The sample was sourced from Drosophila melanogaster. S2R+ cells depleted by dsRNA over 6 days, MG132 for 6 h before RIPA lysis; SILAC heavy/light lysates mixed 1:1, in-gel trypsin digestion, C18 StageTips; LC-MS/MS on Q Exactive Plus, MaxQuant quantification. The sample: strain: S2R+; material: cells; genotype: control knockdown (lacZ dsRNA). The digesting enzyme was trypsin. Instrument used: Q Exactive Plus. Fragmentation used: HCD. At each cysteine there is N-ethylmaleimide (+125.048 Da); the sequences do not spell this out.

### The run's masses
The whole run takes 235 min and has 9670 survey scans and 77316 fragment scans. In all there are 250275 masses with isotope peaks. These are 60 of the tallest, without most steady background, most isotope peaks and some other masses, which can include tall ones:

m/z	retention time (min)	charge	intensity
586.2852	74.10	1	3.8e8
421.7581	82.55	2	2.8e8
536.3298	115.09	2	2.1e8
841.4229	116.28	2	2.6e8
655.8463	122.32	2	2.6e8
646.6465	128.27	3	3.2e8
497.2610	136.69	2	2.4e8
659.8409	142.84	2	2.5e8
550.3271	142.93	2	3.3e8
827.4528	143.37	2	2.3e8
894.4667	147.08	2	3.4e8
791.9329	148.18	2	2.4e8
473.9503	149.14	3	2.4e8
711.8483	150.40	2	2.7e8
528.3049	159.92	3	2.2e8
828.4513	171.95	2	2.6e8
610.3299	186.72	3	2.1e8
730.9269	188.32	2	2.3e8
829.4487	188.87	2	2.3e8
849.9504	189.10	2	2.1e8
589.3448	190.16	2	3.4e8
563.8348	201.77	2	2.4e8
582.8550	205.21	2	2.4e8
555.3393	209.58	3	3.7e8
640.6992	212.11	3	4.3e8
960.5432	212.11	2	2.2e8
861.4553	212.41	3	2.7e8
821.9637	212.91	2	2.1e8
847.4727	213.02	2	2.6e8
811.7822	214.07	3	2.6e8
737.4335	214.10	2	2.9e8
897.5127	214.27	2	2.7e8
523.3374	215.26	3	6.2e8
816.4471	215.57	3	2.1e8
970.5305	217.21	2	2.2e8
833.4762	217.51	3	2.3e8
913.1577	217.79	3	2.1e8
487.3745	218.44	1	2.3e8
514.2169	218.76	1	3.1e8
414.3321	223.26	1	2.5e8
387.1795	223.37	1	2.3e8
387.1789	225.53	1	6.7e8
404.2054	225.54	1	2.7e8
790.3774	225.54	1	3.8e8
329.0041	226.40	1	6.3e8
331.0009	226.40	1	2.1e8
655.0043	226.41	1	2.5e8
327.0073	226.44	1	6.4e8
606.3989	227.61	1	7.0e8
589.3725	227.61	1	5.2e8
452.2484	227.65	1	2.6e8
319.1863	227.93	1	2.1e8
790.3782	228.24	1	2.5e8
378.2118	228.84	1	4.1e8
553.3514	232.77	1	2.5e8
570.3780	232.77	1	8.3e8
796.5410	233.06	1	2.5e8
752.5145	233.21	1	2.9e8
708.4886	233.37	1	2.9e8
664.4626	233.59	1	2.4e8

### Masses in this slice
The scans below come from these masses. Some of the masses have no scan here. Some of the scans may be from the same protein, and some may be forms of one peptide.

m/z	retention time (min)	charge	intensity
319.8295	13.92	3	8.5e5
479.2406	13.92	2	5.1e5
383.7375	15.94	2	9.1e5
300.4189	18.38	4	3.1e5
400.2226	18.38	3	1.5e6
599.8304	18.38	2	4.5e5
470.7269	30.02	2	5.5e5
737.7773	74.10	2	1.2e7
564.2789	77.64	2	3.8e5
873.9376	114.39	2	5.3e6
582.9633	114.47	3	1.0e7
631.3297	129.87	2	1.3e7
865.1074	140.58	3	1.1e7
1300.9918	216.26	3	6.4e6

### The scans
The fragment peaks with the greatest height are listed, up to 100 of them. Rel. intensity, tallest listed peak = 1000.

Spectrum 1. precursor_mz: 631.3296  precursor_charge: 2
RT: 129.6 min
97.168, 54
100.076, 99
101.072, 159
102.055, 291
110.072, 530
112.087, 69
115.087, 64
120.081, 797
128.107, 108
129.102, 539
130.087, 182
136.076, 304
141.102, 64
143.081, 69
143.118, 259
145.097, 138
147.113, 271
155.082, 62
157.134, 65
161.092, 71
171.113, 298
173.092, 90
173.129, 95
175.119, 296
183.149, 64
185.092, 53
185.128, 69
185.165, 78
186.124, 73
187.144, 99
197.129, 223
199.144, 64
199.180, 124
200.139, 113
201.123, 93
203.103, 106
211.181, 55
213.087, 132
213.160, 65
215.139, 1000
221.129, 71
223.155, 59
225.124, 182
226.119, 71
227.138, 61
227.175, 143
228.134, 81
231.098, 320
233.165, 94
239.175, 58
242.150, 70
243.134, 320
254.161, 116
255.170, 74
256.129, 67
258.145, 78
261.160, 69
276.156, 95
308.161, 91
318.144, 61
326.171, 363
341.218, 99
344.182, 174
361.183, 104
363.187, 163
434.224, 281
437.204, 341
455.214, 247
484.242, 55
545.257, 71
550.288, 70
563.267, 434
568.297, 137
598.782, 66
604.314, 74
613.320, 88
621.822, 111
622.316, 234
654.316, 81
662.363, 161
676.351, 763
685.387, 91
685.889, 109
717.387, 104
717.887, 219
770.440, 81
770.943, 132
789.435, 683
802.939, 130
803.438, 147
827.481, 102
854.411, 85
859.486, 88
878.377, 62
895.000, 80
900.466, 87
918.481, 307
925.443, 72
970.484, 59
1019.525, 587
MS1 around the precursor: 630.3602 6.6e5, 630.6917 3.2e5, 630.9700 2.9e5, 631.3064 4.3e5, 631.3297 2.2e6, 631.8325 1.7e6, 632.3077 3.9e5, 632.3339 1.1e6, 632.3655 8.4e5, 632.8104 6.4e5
Peptide matches: {"ELTELLEASEK": "99%"}
Ion assignments: 102.055 -> a1 | 129.102 -> y1-H2O | 130.087 -> y1-NH3 | 147.113 -> y1 | 199.180 -> internal-LL-CO | 203.103 -> internal-TE-CO | 213.087 -> internal-TE-H2O | 215.139 -> a2 | 225.124 -> b2-H2O | 227.175 -> internal-LL | 231.098 -> internal-TE | 243.134 -> b2 | 258.145 -> y2-H2O | 276.156 -> y2 | 326.171 -> b3-H2O | 344.182 -> b3 | 363.187 -> y3 | 434.224 -> y4 | 455.214 -> b4-H2O | 545.257 -> y5-H2O | 563.267 -> y5 | 568.297 -> b5-H2O | 676.351 -> y6 | 789.435 -> y7 | 900.466 -> y8-H2O | 918.481 -> y8 | 1019.525 -> y9

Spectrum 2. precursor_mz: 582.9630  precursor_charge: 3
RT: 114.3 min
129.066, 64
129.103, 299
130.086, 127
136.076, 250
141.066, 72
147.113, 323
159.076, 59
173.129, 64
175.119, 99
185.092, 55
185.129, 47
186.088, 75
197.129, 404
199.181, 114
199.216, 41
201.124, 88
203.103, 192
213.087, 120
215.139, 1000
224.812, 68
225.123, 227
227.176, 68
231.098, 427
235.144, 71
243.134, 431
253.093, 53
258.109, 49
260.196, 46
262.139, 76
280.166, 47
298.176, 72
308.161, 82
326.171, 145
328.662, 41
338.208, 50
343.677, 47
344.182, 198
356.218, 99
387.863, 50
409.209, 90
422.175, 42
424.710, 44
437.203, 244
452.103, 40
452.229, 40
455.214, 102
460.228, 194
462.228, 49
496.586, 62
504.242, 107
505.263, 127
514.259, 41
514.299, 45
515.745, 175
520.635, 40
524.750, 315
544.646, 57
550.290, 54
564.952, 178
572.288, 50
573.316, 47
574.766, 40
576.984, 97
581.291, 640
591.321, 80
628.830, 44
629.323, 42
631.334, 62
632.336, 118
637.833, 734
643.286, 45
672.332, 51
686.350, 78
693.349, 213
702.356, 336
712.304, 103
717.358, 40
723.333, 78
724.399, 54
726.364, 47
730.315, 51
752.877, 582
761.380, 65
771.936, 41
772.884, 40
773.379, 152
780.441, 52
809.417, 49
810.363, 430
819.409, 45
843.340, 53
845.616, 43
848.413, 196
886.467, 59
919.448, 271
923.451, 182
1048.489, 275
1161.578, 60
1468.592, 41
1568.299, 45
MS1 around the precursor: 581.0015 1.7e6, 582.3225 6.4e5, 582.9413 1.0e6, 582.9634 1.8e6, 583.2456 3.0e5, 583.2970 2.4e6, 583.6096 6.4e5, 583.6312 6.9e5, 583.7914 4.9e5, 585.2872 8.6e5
Compared with scan 1, the neutral mass is about 485.22 Da heavier. Shared peaks include scan 1's b2, b3 and y1. Moved by the same mass: scan 1's y2 to 761.380 (y6 here), y3 to 848.413 (y7 here), y4 to 919.448 (y8 here), y5 to 1048.489 (y9 here), y6 to 1161.578 (y10 here).
Peptide matches: {"ELTELLEASEKNQDK": "99%"}
Ion assignments: 129.103 -> y1-H2O | 130.086 -> y1-NH3 | 141.066 -> internal-AS-H2O | 147.113 -> y1 | 159.076 -> internal-AS | 199.181 -> internal-LL-CO | 203.103 -> internal-TE-CO | 213.087 -> internal-TE-H2O | 215.139 -> a2 | 225.123 -> b2-H2O | 227.176 -> internal-LL | 231.098 -> internal-TE | 243.134 -> b2 | 262.139 -> y2 | 308.161 -> y5-NH3^2 | 326.171 -> b3-H2O | 338.208 -> internal-ELL-H2O | 344.182 -> b3 | 356.218 -> internal-ELL | 424.710 -> y7^2 | 455.214 -> b4-H2O | 460.228 -> y8^2 | 504.242 -> y4 | 515.745 -> y9-H2O^2 | 524.750 -> y9^2 | 572.288 -> y10-H2O^2 | 581.291 -> y10^2 | 628.830 -> y11-H2O^2 | 629.323 -> y11-NH3^2 | 632.336 -> y5 | 637.833 -> y11^2 | 693.349 -> y12-H2O^2 | 702.356 -> y12^2 | 752.877 -> y13^2 | 761.380 -> y6 | 809.417 -> y14^2 | 848.413 -> y7 | 919.448 -> y8 | 1048.489 -> y9 | 1161.578 -> y10

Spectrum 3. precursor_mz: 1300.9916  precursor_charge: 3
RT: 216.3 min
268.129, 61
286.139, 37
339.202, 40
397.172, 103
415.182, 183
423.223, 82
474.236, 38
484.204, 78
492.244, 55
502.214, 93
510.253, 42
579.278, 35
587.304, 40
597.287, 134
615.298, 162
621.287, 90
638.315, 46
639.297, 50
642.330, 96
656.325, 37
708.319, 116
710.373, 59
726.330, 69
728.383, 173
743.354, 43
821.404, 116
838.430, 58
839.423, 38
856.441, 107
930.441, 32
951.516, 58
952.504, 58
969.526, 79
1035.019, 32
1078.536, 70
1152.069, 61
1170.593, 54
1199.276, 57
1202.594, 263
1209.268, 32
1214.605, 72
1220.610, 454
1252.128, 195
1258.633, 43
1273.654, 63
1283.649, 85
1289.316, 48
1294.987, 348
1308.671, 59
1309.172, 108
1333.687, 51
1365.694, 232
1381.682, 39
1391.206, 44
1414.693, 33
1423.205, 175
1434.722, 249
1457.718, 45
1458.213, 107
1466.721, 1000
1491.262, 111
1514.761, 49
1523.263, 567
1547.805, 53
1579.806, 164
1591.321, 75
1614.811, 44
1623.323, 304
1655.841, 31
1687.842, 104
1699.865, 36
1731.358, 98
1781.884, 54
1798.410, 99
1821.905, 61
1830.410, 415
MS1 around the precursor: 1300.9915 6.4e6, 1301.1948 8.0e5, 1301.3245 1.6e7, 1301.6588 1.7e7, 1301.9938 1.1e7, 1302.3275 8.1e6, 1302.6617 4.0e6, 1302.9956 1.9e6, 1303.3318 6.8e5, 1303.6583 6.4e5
Peptide matches: {"QLPTSESLISDNLVTFSSIEELVDRNTYLLNM(ox)SR": "99%"}
Ion assignments: 268.129 -> internal-PTS-H2O | 286.139 -> internal-PTS | 339.202 -> b3 | 415.182 -> internal-PTSE | 423.223 -> b4-NH3 | 492.244 -> internal-NTYL | 502.214 -> internal-PTSES | 510.253 -> b5-NH3 | 615.298 -> internal-PTSESL | 638.315 -> b6-H2O | 639.297 -> b6-NH3 | 642.330 -> y10^2 | 656.325 -> b6 | 726.330 -> b7-NH3 | 743.354 -> b7 | 838.430 -> b8-H2O | 856.441 -> b8 | 951.516 -> b9-H2O | 952.504 -> b9-NH3 | 969.526 -> b9 | 1035.019 -> y17^2 | 1078.536 -> y18^2 | 1152.069 -> y19^2 | 1170.593 -> y20-CH4SO^2 | 1202.594 -> y20^2 | 1220.610 -> y32^3 | 1252.128 -> y21^2 | 1283.649 -> y10 | 1294.987 -> parent-H2O^3 | 1308.671 -> y22^2 | 1309.172 -> y22^2 M+1 | 1333.687 -> y23-CH4SO^2 | 1365.694 -> y23^2 | 1381.682 -> b13-NH3 | 1391.206 -> y24-CH4SO^2 | 1414.693 -> y24-NH3^2 | 1423.205 -> y24^2 | 1434.722 -> y25-CH4SO^2 | 1457.718 -> y25-H2O^2 | 1458.213 -> y25-NH3^2 | 1466.721 -> y25^2 | 1491.262 -> y26-CH4SO^2 | 1514.761 -> y26-NH3^2 | 1523.263 -> y26^2 | 1547.805 -> y27-CH4SO^2 | 1579.806 -> y27^2 | 1591.321 -> y28-CH4SO^2 | 1614.811 -> y28-NH3^2 | 1623.323 -> y28^2 | 1655.841 -> y29-CH4SO^2 | 1687.842 -> y29^2 | 1731.358 -> y30^2 | 1781.884 -> y31^2 | 1798.410 -> y32-CH4SO^2 | 1821.905 -> y32-NH3^2 | 1830.410 -> y32^2

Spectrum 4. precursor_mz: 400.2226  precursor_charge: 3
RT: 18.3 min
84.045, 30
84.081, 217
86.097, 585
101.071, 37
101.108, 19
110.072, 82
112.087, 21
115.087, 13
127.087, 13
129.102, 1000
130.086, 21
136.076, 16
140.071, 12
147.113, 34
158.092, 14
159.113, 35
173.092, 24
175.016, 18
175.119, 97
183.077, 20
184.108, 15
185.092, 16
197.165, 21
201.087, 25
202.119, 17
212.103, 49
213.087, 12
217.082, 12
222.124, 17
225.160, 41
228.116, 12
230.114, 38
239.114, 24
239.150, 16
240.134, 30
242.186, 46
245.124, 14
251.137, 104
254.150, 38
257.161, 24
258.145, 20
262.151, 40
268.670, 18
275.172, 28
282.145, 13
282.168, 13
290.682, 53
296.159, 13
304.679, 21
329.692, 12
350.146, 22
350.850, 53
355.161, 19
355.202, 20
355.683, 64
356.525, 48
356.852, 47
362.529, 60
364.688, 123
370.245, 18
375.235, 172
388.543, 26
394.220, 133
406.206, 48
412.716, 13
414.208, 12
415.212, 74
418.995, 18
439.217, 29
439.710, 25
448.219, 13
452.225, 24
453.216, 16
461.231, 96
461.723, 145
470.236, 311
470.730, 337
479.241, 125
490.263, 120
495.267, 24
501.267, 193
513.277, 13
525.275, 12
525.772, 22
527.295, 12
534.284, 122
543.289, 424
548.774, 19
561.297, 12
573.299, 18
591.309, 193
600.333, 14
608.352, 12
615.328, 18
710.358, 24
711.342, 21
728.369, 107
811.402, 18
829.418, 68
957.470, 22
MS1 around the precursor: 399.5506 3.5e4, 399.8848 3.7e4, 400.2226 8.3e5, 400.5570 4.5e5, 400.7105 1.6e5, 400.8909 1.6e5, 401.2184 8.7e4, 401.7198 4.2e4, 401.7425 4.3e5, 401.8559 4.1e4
Peptide matches: {"LKQTHTDLSR": "99%"}
Ion assignments: 84.045 -> imm Q-NH3 | 84.081 -> imm K-NH3 | 86.097 -> imm L/I | 101.071 -> imm Q | 101.108 -> imm K | 110.072 -> imm H | 112.087 -> imm R-NH3 | 158.092 -> y1-NH3 | 175.119 -> y1 | 202.119 -> internal-QT-CO | 212.103 -> internal-QT-H2O | 217.082 -> internal-TD | 225.160 -> b2-NH3 | 230.114 -> internal-QT | 239.114 -> internal-TH | 242.186 -> b2 | 245.124 -> y2-NH3 | 257.161 -> internal-KQ | 262.151 -> y2 | 296.159 -> y5^2 | 304.679 -> b5^2 | 355.202 -> b6^2 | 355.683 -> y6-H2O^2 | 362.529 -> y9^3 | 364.688 -> y6^2 | 370.245 -> b3 | 375.235 -> y3 | 394.220 -> parent-H2O^3 | 406.206 -> y7-H2O^2 | 412.716 -> b7^2 | 415.212 -> y7^2 | 470.236 -> y8-H2O^2 | 470.730 -> y8-NH3^2 | 479.241 -> y8^2 | 490.263 -> y4 | 495.267 -> internal-KQTH | 534.284 -> y9-H2O^2 | 543.289 -> y9^2 | 573.299 -> y5-H2O | 591.309 -> y5 | 608.352 -> b5 | 710.358 -> y6-H2O | 711.342 -> y6-NH3 | 728.369 -> y6 | 811.402 -> y7-H2O | 829.418 -> y7 | 957.470 -> y8

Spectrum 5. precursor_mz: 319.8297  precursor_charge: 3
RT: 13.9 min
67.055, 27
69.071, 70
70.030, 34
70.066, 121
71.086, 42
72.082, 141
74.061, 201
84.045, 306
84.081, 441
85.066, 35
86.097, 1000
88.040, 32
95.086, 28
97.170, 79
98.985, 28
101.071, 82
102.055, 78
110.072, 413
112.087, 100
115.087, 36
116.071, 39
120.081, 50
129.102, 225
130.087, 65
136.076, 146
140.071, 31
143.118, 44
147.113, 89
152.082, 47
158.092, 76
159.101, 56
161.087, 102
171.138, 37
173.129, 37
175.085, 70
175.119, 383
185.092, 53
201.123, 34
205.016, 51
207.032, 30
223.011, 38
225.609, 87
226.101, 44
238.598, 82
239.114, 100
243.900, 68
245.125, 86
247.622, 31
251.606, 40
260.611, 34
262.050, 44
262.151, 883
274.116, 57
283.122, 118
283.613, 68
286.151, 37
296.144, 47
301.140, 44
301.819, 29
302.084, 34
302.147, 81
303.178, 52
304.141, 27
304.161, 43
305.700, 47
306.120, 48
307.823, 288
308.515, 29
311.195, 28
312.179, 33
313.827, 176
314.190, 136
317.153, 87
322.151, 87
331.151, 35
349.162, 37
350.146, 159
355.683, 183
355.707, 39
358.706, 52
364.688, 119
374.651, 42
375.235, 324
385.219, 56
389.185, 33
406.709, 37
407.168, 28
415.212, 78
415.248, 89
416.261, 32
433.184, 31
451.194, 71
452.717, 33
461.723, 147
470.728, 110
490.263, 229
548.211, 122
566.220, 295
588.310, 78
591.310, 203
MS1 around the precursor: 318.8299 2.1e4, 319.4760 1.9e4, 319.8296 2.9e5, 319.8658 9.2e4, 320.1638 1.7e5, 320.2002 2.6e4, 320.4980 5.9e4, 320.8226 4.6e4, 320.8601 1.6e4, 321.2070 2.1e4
Against scan 4, the neutral mass is about 241.18 Da lighter. Recurring here: scan 4's y1, y2, y3, y4, y5, y6^2 and y7^2.
Peptide matches: {"QTHTDLSR": "99%"}
Ion assignments: 74.061 -> imm T | 84.045 -> imm Q-NH3 | 86.097 -> imm L/I | 88.040 -> imm D | 101.071 -> a1 | 110.072 -> imm H | 112.087 -> imm R-NH3 | 158.092 -> y1-NH3 | 173.129 -> internal-LS-CO | 175.085 -> b3-H2O^2 | 175.119 -> y1 | 201.123 -> internal-LS | 225.609 -> b4-H2O^2 | 226.101 -> b4-NH3^2 | 239.114 -> internal-TH | 245.125 -> y2-NH3 | 262.151 -> y2 | 283.122 -> b5-H2O^2 | 283.613 -> b5-NH3^2 | 313.827 -> parent-H2O^3 | 349.162 -> b3-H2O | 350.146 -> b3-NH3 | 355.683 -> y6-H2O^2 | 364.688 -> y6^2 | 375.235 -> y3 | 415.212 -> y7^2 | 451.194 -> b4-NH3 | 490.263 -> y4 | 566.220 -> b5-NH3 | 591.310 -> y5

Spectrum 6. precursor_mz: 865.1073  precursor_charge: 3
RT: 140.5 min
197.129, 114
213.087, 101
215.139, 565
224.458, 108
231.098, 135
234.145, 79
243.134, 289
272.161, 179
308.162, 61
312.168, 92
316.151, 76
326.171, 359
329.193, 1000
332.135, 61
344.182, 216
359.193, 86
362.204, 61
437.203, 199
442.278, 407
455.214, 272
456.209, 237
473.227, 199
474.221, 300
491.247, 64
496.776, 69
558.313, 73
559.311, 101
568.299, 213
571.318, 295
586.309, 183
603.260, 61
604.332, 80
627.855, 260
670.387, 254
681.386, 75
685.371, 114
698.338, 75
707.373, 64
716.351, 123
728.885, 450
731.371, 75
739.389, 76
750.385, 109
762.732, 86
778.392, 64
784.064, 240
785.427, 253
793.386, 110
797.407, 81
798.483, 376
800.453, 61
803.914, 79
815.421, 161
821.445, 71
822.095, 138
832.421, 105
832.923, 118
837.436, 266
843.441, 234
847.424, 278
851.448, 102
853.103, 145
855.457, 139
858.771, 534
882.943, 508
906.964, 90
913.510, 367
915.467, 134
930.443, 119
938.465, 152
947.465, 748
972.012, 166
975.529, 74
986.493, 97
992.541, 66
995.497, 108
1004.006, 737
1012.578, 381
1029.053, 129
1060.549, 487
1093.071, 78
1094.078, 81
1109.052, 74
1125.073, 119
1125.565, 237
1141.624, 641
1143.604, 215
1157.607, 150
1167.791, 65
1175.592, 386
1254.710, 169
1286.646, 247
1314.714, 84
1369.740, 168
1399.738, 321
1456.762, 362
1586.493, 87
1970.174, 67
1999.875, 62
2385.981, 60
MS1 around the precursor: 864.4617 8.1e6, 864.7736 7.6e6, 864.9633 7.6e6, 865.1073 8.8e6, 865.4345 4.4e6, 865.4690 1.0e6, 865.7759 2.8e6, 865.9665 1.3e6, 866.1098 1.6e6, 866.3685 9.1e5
Peptide matches: {"ELTELLEASEKNQDKM(ox)LLEQSK with an M+1 precursor": "99%"}
Ion assignments: 215.139 -> a2 | 234.145 -> y2 | 243.134 -> b2 | 326.171 -> b3-H2O | 344.182 -> b3 | 362.204 -> y3 | 455.214 -> b4-H2O | 473.227 -> b4 | 474.221 -> y4-NH3 | 491.247 -> y4 | 496.776 -> y8^2 | 558.313 -> a5 | 568.299 -> b5-H2O | 586.309 -> b5 | 604.332 -> y5 | 681.386 -> b6-H2O | 739.389 -> y12^2 | 750.385 -> y19^3 | 784.064 -> y20^3 | 800.453 -> y7-CH4SO | 803.914 -> y13^2 | 843.441 -> parent-CH4SO^3 | 847.424 -> y14^2 | 858.771 -> parent-H2O^3 | 882.943 -> y15^2 | 915.467 -> y16-CH4SO^2 | 938.465 -> b16^2 | 947.465 -> y16^2 | 972.012 -> y17-CH4SO^2 | 975.529 -> y8-NH3 | 992.541 -> y8 | 995.497 -> y17-NH3^2 | 1004.006 -> y17^2 | 1060.549 -> y18^2 | 1093.071 -> y19-CH4SO^2 | 1125.073 -> y19^2 | 1125.565 -> y19^2 M+1 | 1143.604 -> y20-CH4SO^2 | 1175.592 -> y20^2

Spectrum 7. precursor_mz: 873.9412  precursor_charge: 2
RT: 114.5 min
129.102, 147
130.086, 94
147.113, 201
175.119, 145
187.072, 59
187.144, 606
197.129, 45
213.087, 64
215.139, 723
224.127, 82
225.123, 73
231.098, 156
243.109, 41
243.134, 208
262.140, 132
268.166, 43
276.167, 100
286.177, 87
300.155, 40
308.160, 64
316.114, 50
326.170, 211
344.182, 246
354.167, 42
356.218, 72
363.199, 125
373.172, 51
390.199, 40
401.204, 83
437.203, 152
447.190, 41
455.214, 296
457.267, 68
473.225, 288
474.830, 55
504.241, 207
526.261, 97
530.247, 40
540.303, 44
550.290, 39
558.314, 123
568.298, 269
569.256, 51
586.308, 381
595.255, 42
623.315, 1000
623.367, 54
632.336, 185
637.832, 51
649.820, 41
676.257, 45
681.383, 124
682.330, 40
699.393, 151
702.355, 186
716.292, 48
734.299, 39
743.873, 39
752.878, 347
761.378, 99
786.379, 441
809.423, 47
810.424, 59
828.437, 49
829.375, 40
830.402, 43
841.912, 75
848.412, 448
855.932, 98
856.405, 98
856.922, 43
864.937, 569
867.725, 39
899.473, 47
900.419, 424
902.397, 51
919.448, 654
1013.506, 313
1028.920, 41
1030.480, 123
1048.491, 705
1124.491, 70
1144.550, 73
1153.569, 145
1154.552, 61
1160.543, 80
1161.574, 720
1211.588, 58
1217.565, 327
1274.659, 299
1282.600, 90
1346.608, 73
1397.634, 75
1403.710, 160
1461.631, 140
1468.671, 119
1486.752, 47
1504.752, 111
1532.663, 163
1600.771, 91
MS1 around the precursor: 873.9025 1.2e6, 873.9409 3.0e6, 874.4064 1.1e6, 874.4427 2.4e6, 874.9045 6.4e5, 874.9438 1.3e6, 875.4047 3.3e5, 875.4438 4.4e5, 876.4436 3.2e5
Same neutral mass as scan 2, at another charge and at about the same time. Recurring here: that scan's y7, y8, y9, y10, y11^2, y12^2, y13^2 and y14^2.
Peptide matches: {"ELTELLEASEKNQDK": "99%"}
Ion assignments: 129.102 -> y1-H2O | 130.086 -> y1-NH3 | 147.113 -> y1 | 213.087 -> internal-TE-H2O | 215.139 -> a2 | 225.123 -> b2-H2O | 231.098 -> internal-TE | 243.109 -> internal-NQ | 243.134 -> b2 | 262.140 -> y2 | 326.170 -> b3-H2O | 344.182 -> b3 | 356.218 -> internal-ELL | 373.172 -> y3-NH3 | 390.199 -> y3 | 455.214 -> b4-H2O | 457.267 -> internal-LTEL | 473.225 -> b4 | 504.241 -> y4 | 558.314 -> a5 | 568.298 -> b5-H2O | 586.308 -> b5 | 632.336 -> y5 | 637.832 -> y11^2 | 681.383 -> b6-H2O | 699.393 -> b6 | 702.355 -> y12^2 | 743.873 -> y13-H2O^2 | 752.878 -> y13^2 | 761.378 -> y6 | 809.423 -> y14^2 | 810.424 -> b7-H2O | 828.437 -> b7 | 830.402 -> y7-H2O | 848.412 -> y7 | 864.937 -> parent-H2O^2 | 899.473 -> b8 | 919.448 -> y8 | 1030.480 -> y9-H2O | 1048.491 -> y9 | 1144.550 -> y10-NH3 | 1161.574 -> y10 | 1274.659 -> y11 | 1403.710 -> y12 | 1486.752 -> y13-H2O | 1504.752 -> y13 | 1600.771 -> b14
Probable co-eluting peptide: TLADEGM(ox)LNYPYSTR (2+), giving 175.119 -> y1 | 276.167 -> y2 | 286.177 -> b3 | 363.199 -> y3 | 401.204 -> b4 | 526.261 -> y4 | 530.247 -> b5 | 623.315 -> y5 | 734.299 -> b7 | 786.379 -> y6 | 900.419 -> y7 | 1013.506 -> y8 | 1124.491 -> b10 | 1160.543 -> y9 | 1217.565 -> y10 | 1346.608 -> y11 | 1461.631 -> y12 | 1532.663 -> y13

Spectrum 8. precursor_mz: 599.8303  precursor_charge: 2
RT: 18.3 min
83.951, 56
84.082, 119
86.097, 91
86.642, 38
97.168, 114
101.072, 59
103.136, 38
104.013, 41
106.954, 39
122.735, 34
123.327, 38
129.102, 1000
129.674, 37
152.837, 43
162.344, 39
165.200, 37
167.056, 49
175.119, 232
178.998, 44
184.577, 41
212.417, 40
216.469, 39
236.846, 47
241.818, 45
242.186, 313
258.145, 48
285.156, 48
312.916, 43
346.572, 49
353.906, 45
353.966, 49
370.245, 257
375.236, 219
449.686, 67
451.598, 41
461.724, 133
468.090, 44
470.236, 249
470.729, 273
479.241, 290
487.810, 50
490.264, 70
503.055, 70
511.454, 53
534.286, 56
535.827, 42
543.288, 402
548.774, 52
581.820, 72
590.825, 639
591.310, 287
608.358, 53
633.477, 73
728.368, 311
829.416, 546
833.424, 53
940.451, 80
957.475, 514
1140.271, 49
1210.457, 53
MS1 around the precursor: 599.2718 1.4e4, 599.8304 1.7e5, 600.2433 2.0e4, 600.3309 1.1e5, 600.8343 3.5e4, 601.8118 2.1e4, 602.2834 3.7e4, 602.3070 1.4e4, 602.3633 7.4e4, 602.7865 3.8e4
The same neutral mass as scan 4, in a different charge state and at about the same time. Shared peaks include scan 4's y3, y4, y5, y6, y7, y8, y8^2 and y9^2.
Peptide matches: {"LKQTHTDLSR": "99%"}
Ion assignments: 84.082 -> imm K-NH3 | 86.097 -> imm L/I | 101.072 -> imm Q | 175.119 -> y1 | 242.186 -> b2 | 370.245 -> b3 | 375.236 -> y3 | 470.236 -> y8-H2O^2 | 470.729 -> y8-NH3^2 | 479.241 -> y8^2 | 490.264 -> y4 | 534.286 -> y9-H2O^2 | 543.288 -> y9^2 | 590.825 -> parent-H2O^2 | 591.310 -> y5 | 608.358 -> b5 | 728.368 -> y6 | 829.416 -> y7 | 940.451 -> y8-NH3 | 957.475 -> y8

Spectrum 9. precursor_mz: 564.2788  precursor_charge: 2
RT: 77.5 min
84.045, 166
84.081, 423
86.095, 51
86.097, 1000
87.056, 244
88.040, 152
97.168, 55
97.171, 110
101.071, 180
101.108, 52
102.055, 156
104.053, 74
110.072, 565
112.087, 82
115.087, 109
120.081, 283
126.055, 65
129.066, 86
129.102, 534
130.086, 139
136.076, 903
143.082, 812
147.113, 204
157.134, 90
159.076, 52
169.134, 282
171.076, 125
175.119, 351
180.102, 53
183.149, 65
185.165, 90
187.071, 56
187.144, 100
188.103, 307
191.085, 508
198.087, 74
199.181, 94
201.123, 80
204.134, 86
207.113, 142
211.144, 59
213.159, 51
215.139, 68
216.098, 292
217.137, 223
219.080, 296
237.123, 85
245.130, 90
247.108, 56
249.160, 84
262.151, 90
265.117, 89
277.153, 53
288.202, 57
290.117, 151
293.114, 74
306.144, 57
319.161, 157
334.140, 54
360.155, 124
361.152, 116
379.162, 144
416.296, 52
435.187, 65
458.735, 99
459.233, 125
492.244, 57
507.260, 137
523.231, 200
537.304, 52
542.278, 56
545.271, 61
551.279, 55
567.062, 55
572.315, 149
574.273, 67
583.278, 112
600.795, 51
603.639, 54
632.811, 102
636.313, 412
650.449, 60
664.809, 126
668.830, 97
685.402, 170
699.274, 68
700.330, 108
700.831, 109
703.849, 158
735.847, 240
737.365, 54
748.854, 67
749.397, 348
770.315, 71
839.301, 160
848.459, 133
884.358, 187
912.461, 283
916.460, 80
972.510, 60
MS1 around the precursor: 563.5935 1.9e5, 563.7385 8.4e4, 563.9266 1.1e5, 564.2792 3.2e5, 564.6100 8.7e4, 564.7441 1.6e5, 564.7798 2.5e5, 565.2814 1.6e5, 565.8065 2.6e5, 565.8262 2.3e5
Peptide matches: {"NTYLLNM(ox)SR": "99%"}
Ion assignments: 86.097 -> imm L/I | 87.056 -> a1 | 104.053 -> imm M | 112.087 -> imm R-NH3 | 136.076 -> imm Y | 175.119 -> y1 | 188.103 -> a2 | 198.087 -> b2-H2O | 216.098 -> b2 | 262.151 -> y2 | 361.152 -> b3-H2O | 379.162 -> b3 | 459.233 -> y4-CH4SO | 492.244 -> b4 | 507.260 -> y8^2 | 523.231 -> y4 | 572.315 -> y5-CH4SO | 636.313 -> y5 | 685.402 -> y6-CH4SO | 749.397 -> y6 | 848.459 -> y7-CH4SO | 912.461 -> y7

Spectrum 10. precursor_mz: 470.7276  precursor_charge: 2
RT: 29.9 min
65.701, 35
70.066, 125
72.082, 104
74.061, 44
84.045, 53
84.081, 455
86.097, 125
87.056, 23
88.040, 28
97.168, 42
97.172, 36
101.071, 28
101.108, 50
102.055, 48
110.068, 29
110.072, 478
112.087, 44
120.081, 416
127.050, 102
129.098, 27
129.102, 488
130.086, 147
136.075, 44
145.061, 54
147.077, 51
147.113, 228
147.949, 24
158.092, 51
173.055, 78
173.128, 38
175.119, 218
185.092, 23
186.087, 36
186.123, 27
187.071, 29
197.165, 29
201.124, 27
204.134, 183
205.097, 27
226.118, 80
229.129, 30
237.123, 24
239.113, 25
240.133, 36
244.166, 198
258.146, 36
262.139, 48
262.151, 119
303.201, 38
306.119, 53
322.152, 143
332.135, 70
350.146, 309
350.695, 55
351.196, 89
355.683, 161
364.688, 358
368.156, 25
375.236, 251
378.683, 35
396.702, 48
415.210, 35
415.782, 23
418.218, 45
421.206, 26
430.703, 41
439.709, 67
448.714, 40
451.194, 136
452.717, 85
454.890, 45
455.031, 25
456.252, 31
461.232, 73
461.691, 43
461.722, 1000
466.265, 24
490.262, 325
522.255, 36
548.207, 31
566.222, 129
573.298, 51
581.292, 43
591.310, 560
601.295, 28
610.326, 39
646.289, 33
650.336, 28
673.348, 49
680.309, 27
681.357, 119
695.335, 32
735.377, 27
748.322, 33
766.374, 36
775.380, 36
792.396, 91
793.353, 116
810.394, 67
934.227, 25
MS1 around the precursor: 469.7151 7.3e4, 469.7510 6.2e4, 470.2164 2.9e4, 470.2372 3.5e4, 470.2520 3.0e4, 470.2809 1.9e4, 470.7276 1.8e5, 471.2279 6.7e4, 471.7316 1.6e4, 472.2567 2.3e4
Against scan 5, this peptide measures about 17.03 Da lighter. Shared peaks include scan 5's y1, y2, y3, y4, y5, y6^2 and y7^2.
Peptide matches: {"(pyro)-QTHTDLSR": "99%"}
Ion assignments: 74.061 -> imm T | 84.045 -> a1 | 86.097 -> imm L/I | 88.040 -> imm D | 101.071 -> imm Q | 110.072 -> imm H | 112.087 -> imm R-NH3 | 158.092 -> y1-NH3 | 173.128 -> internal-LS-CO | 175.119 -> y1 | 185.092 -> a2 | 201.124 -> internal-LS | 237.123 -> y4-NH3^2 | 239.113 -> internal-TH | 262.151 -> y2 | 322.152 -> a3 | 332.135 -> b3-H2O | 350.146 -> b3 | 355.683 -> y6-H2O^2 | 364.688 -> y6^2 | 375.236 -> y3 | 415.210 -> y7^2 | 451.194 -> b4 | 461.722 -> parent-H2O^2 | 490.262 -> y4 | 548.207 -> b5-H2O | 566.222 -> b5 | 573.298 -> y5-H2O | 591.310 -> y5 | 748.322 -> b7-H2O
Probable co-eluting peptide: GDANDYVGK (2+), giving 147.113 -> y1 | 173.055 -> b2 | 204.134 -> y2 | 303.201 -> y3 | 466.265 -> y4 | 581.292 -> y5 | 695.335 -> y6 | 766.374 -> y7

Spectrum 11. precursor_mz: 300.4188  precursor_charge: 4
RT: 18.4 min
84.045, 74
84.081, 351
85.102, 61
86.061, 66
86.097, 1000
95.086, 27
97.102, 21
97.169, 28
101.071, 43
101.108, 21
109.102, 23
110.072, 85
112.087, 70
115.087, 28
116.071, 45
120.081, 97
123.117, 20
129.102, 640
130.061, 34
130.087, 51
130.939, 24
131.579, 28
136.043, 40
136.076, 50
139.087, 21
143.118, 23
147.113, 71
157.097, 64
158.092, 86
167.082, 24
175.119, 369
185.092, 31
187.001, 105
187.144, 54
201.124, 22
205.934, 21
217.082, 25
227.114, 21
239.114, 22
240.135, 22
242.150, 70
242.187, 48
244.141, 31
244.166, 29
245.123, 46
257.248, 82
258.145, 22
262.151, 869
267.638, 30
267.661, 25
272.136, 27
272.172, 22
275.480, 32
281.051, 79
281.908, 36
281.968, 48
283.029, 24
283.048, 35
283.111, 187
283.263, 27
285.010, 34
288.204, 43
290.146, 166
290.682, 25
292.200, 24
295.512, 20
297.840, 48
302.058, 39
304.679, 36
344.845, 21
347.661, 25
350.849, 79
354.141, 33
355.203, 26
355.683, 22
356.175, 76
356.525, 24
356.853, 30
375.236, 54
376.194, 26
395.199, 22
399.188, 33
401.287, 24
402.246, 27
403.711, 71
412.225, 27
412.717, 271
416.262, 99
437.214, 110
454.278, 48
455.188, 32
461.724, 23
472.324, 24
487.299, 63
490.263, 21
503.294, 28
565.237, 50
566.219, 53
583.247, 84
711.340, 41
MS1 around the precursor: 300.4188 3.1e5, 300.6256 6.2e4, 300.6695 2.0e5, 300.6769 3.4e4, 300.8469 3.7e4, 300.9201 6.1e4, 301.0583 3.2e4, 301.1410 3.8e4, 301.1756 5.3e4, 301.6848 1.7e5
Same neutral mass as scan 8, in a different charge state and at about the same time. Recurring here: scan 8's b2, y1, y3 and y4.
Peptide matches: {"LKQTHTDLSR": "99%"}
Ion assignments: 84.045 -> imm Q-NH3 | 84.081 -> imm K-NH3 | 86.097 -> imm L/I | 101.071 -> imm Q | 101.108 -> imm K | 110.072 -> imm H | 112.087 -> imm R-NH3 | 131.579 -> y2^2 | 158.092 -> y1-NH3 | 175.119 -> y1 | 201.124 -> internal-LS | 217.082 -> internal-TD | 239.114 -> internal-TH | 242.187 -> b2 | 244.141 -> y2-H2O | 245.123 -> y2-NH3 | 262.151 -> y2 | 275.480 -> b7^3 | 304.679 -> b5^2 | 354.141 -> internal-HTD | 355.203 -> b6^2 | 355.683 -> y6-H2O^2 | 356.175 -> y6-NH3^2 | 375.236 -> y3 | 403.711 -> b7-H2O^2 | 412.717 -> b7^2 | 455.188 -> internal-THTD | 490.263 -> y4 | 711.340 -> y6-NH3

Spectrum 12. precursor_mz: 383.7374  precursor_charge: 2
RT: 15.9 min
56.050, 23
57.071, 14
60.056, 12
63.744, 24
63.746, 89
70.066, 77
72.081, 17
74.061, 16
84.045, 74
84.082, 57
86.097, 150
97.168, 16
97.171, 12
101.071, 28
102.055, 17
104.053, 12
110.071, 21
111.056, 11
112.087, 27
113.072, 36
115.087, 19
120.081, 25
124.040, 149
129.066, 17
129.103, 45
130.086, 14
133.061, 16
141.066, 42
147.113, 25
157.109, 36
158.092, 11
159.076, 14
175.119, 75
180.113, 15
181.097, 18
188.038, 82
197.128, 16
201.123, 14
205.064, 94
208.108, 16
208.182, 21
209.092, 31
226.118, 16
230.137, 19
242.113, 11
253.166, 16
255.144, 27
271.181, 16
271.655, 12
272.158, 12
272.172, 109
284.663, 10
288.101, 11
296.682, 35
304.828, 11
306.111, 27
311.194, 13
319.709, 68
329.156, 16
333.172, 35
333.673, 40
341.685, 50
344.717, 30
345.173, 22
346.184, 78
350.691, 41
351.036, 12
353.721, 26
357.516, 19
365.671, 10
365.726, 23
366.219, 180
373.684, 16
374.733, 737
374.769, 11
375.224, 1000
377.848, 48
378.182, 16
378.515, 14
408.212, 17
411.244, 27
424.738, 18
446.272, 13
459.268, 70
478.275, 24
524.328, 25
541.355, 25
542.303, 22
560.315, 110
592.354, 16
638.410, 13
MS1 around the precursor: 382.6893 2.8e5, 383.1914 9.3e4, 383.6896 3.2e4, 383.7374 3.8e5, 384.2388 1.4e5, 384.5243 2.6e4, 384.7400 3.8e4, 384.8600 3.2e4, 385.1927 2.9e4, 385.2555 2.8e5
Peptide matches: none found

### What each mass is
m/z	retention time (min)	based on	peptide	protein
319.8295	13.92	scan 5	QTHTDLSR	Mgtor
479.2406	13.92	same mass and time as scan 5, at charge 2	QTHTDLSR	Mgtor
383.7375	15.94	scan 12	unassigned	-
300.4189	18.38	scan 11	LKQTHTDLSR	Mgtor
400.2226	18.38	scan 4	LKQTHTDLSR	Mgtor
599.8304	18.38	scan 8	LKQTHTDLSR	Mgtor
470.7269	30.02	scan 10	(pyro)-QTHTDLSR	Mgtor
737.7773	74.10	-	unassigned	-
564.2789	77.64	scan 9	NTYLLNM(ox)SR	Mgtor
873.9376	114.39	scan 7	ELTELLEASEKNQDK	Mgtor
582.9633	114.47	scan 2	ELTELLEASEKNQDK	Mgtor
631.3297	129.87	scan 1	ELTELLEASEK	Mgtor
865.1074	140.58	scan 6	ELTELLEASEKNQDKM(ox)LLEQSK with an M+1 precursor	Mgtor
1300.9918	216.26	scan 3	QLPTSESLISDNLVTFSSIEELVDRNTYLLNM(ox)SR	Mgtor

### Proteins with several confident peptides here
- Scans 1, 2, 3, 4, 5, 6, 7, 8, 9, 10 and 11: 7 peptides of Nucleoprotein TPR (Mgtor, A1Z8P9). These scans cover residues 482-491 and 517-572 of its 2346 residues.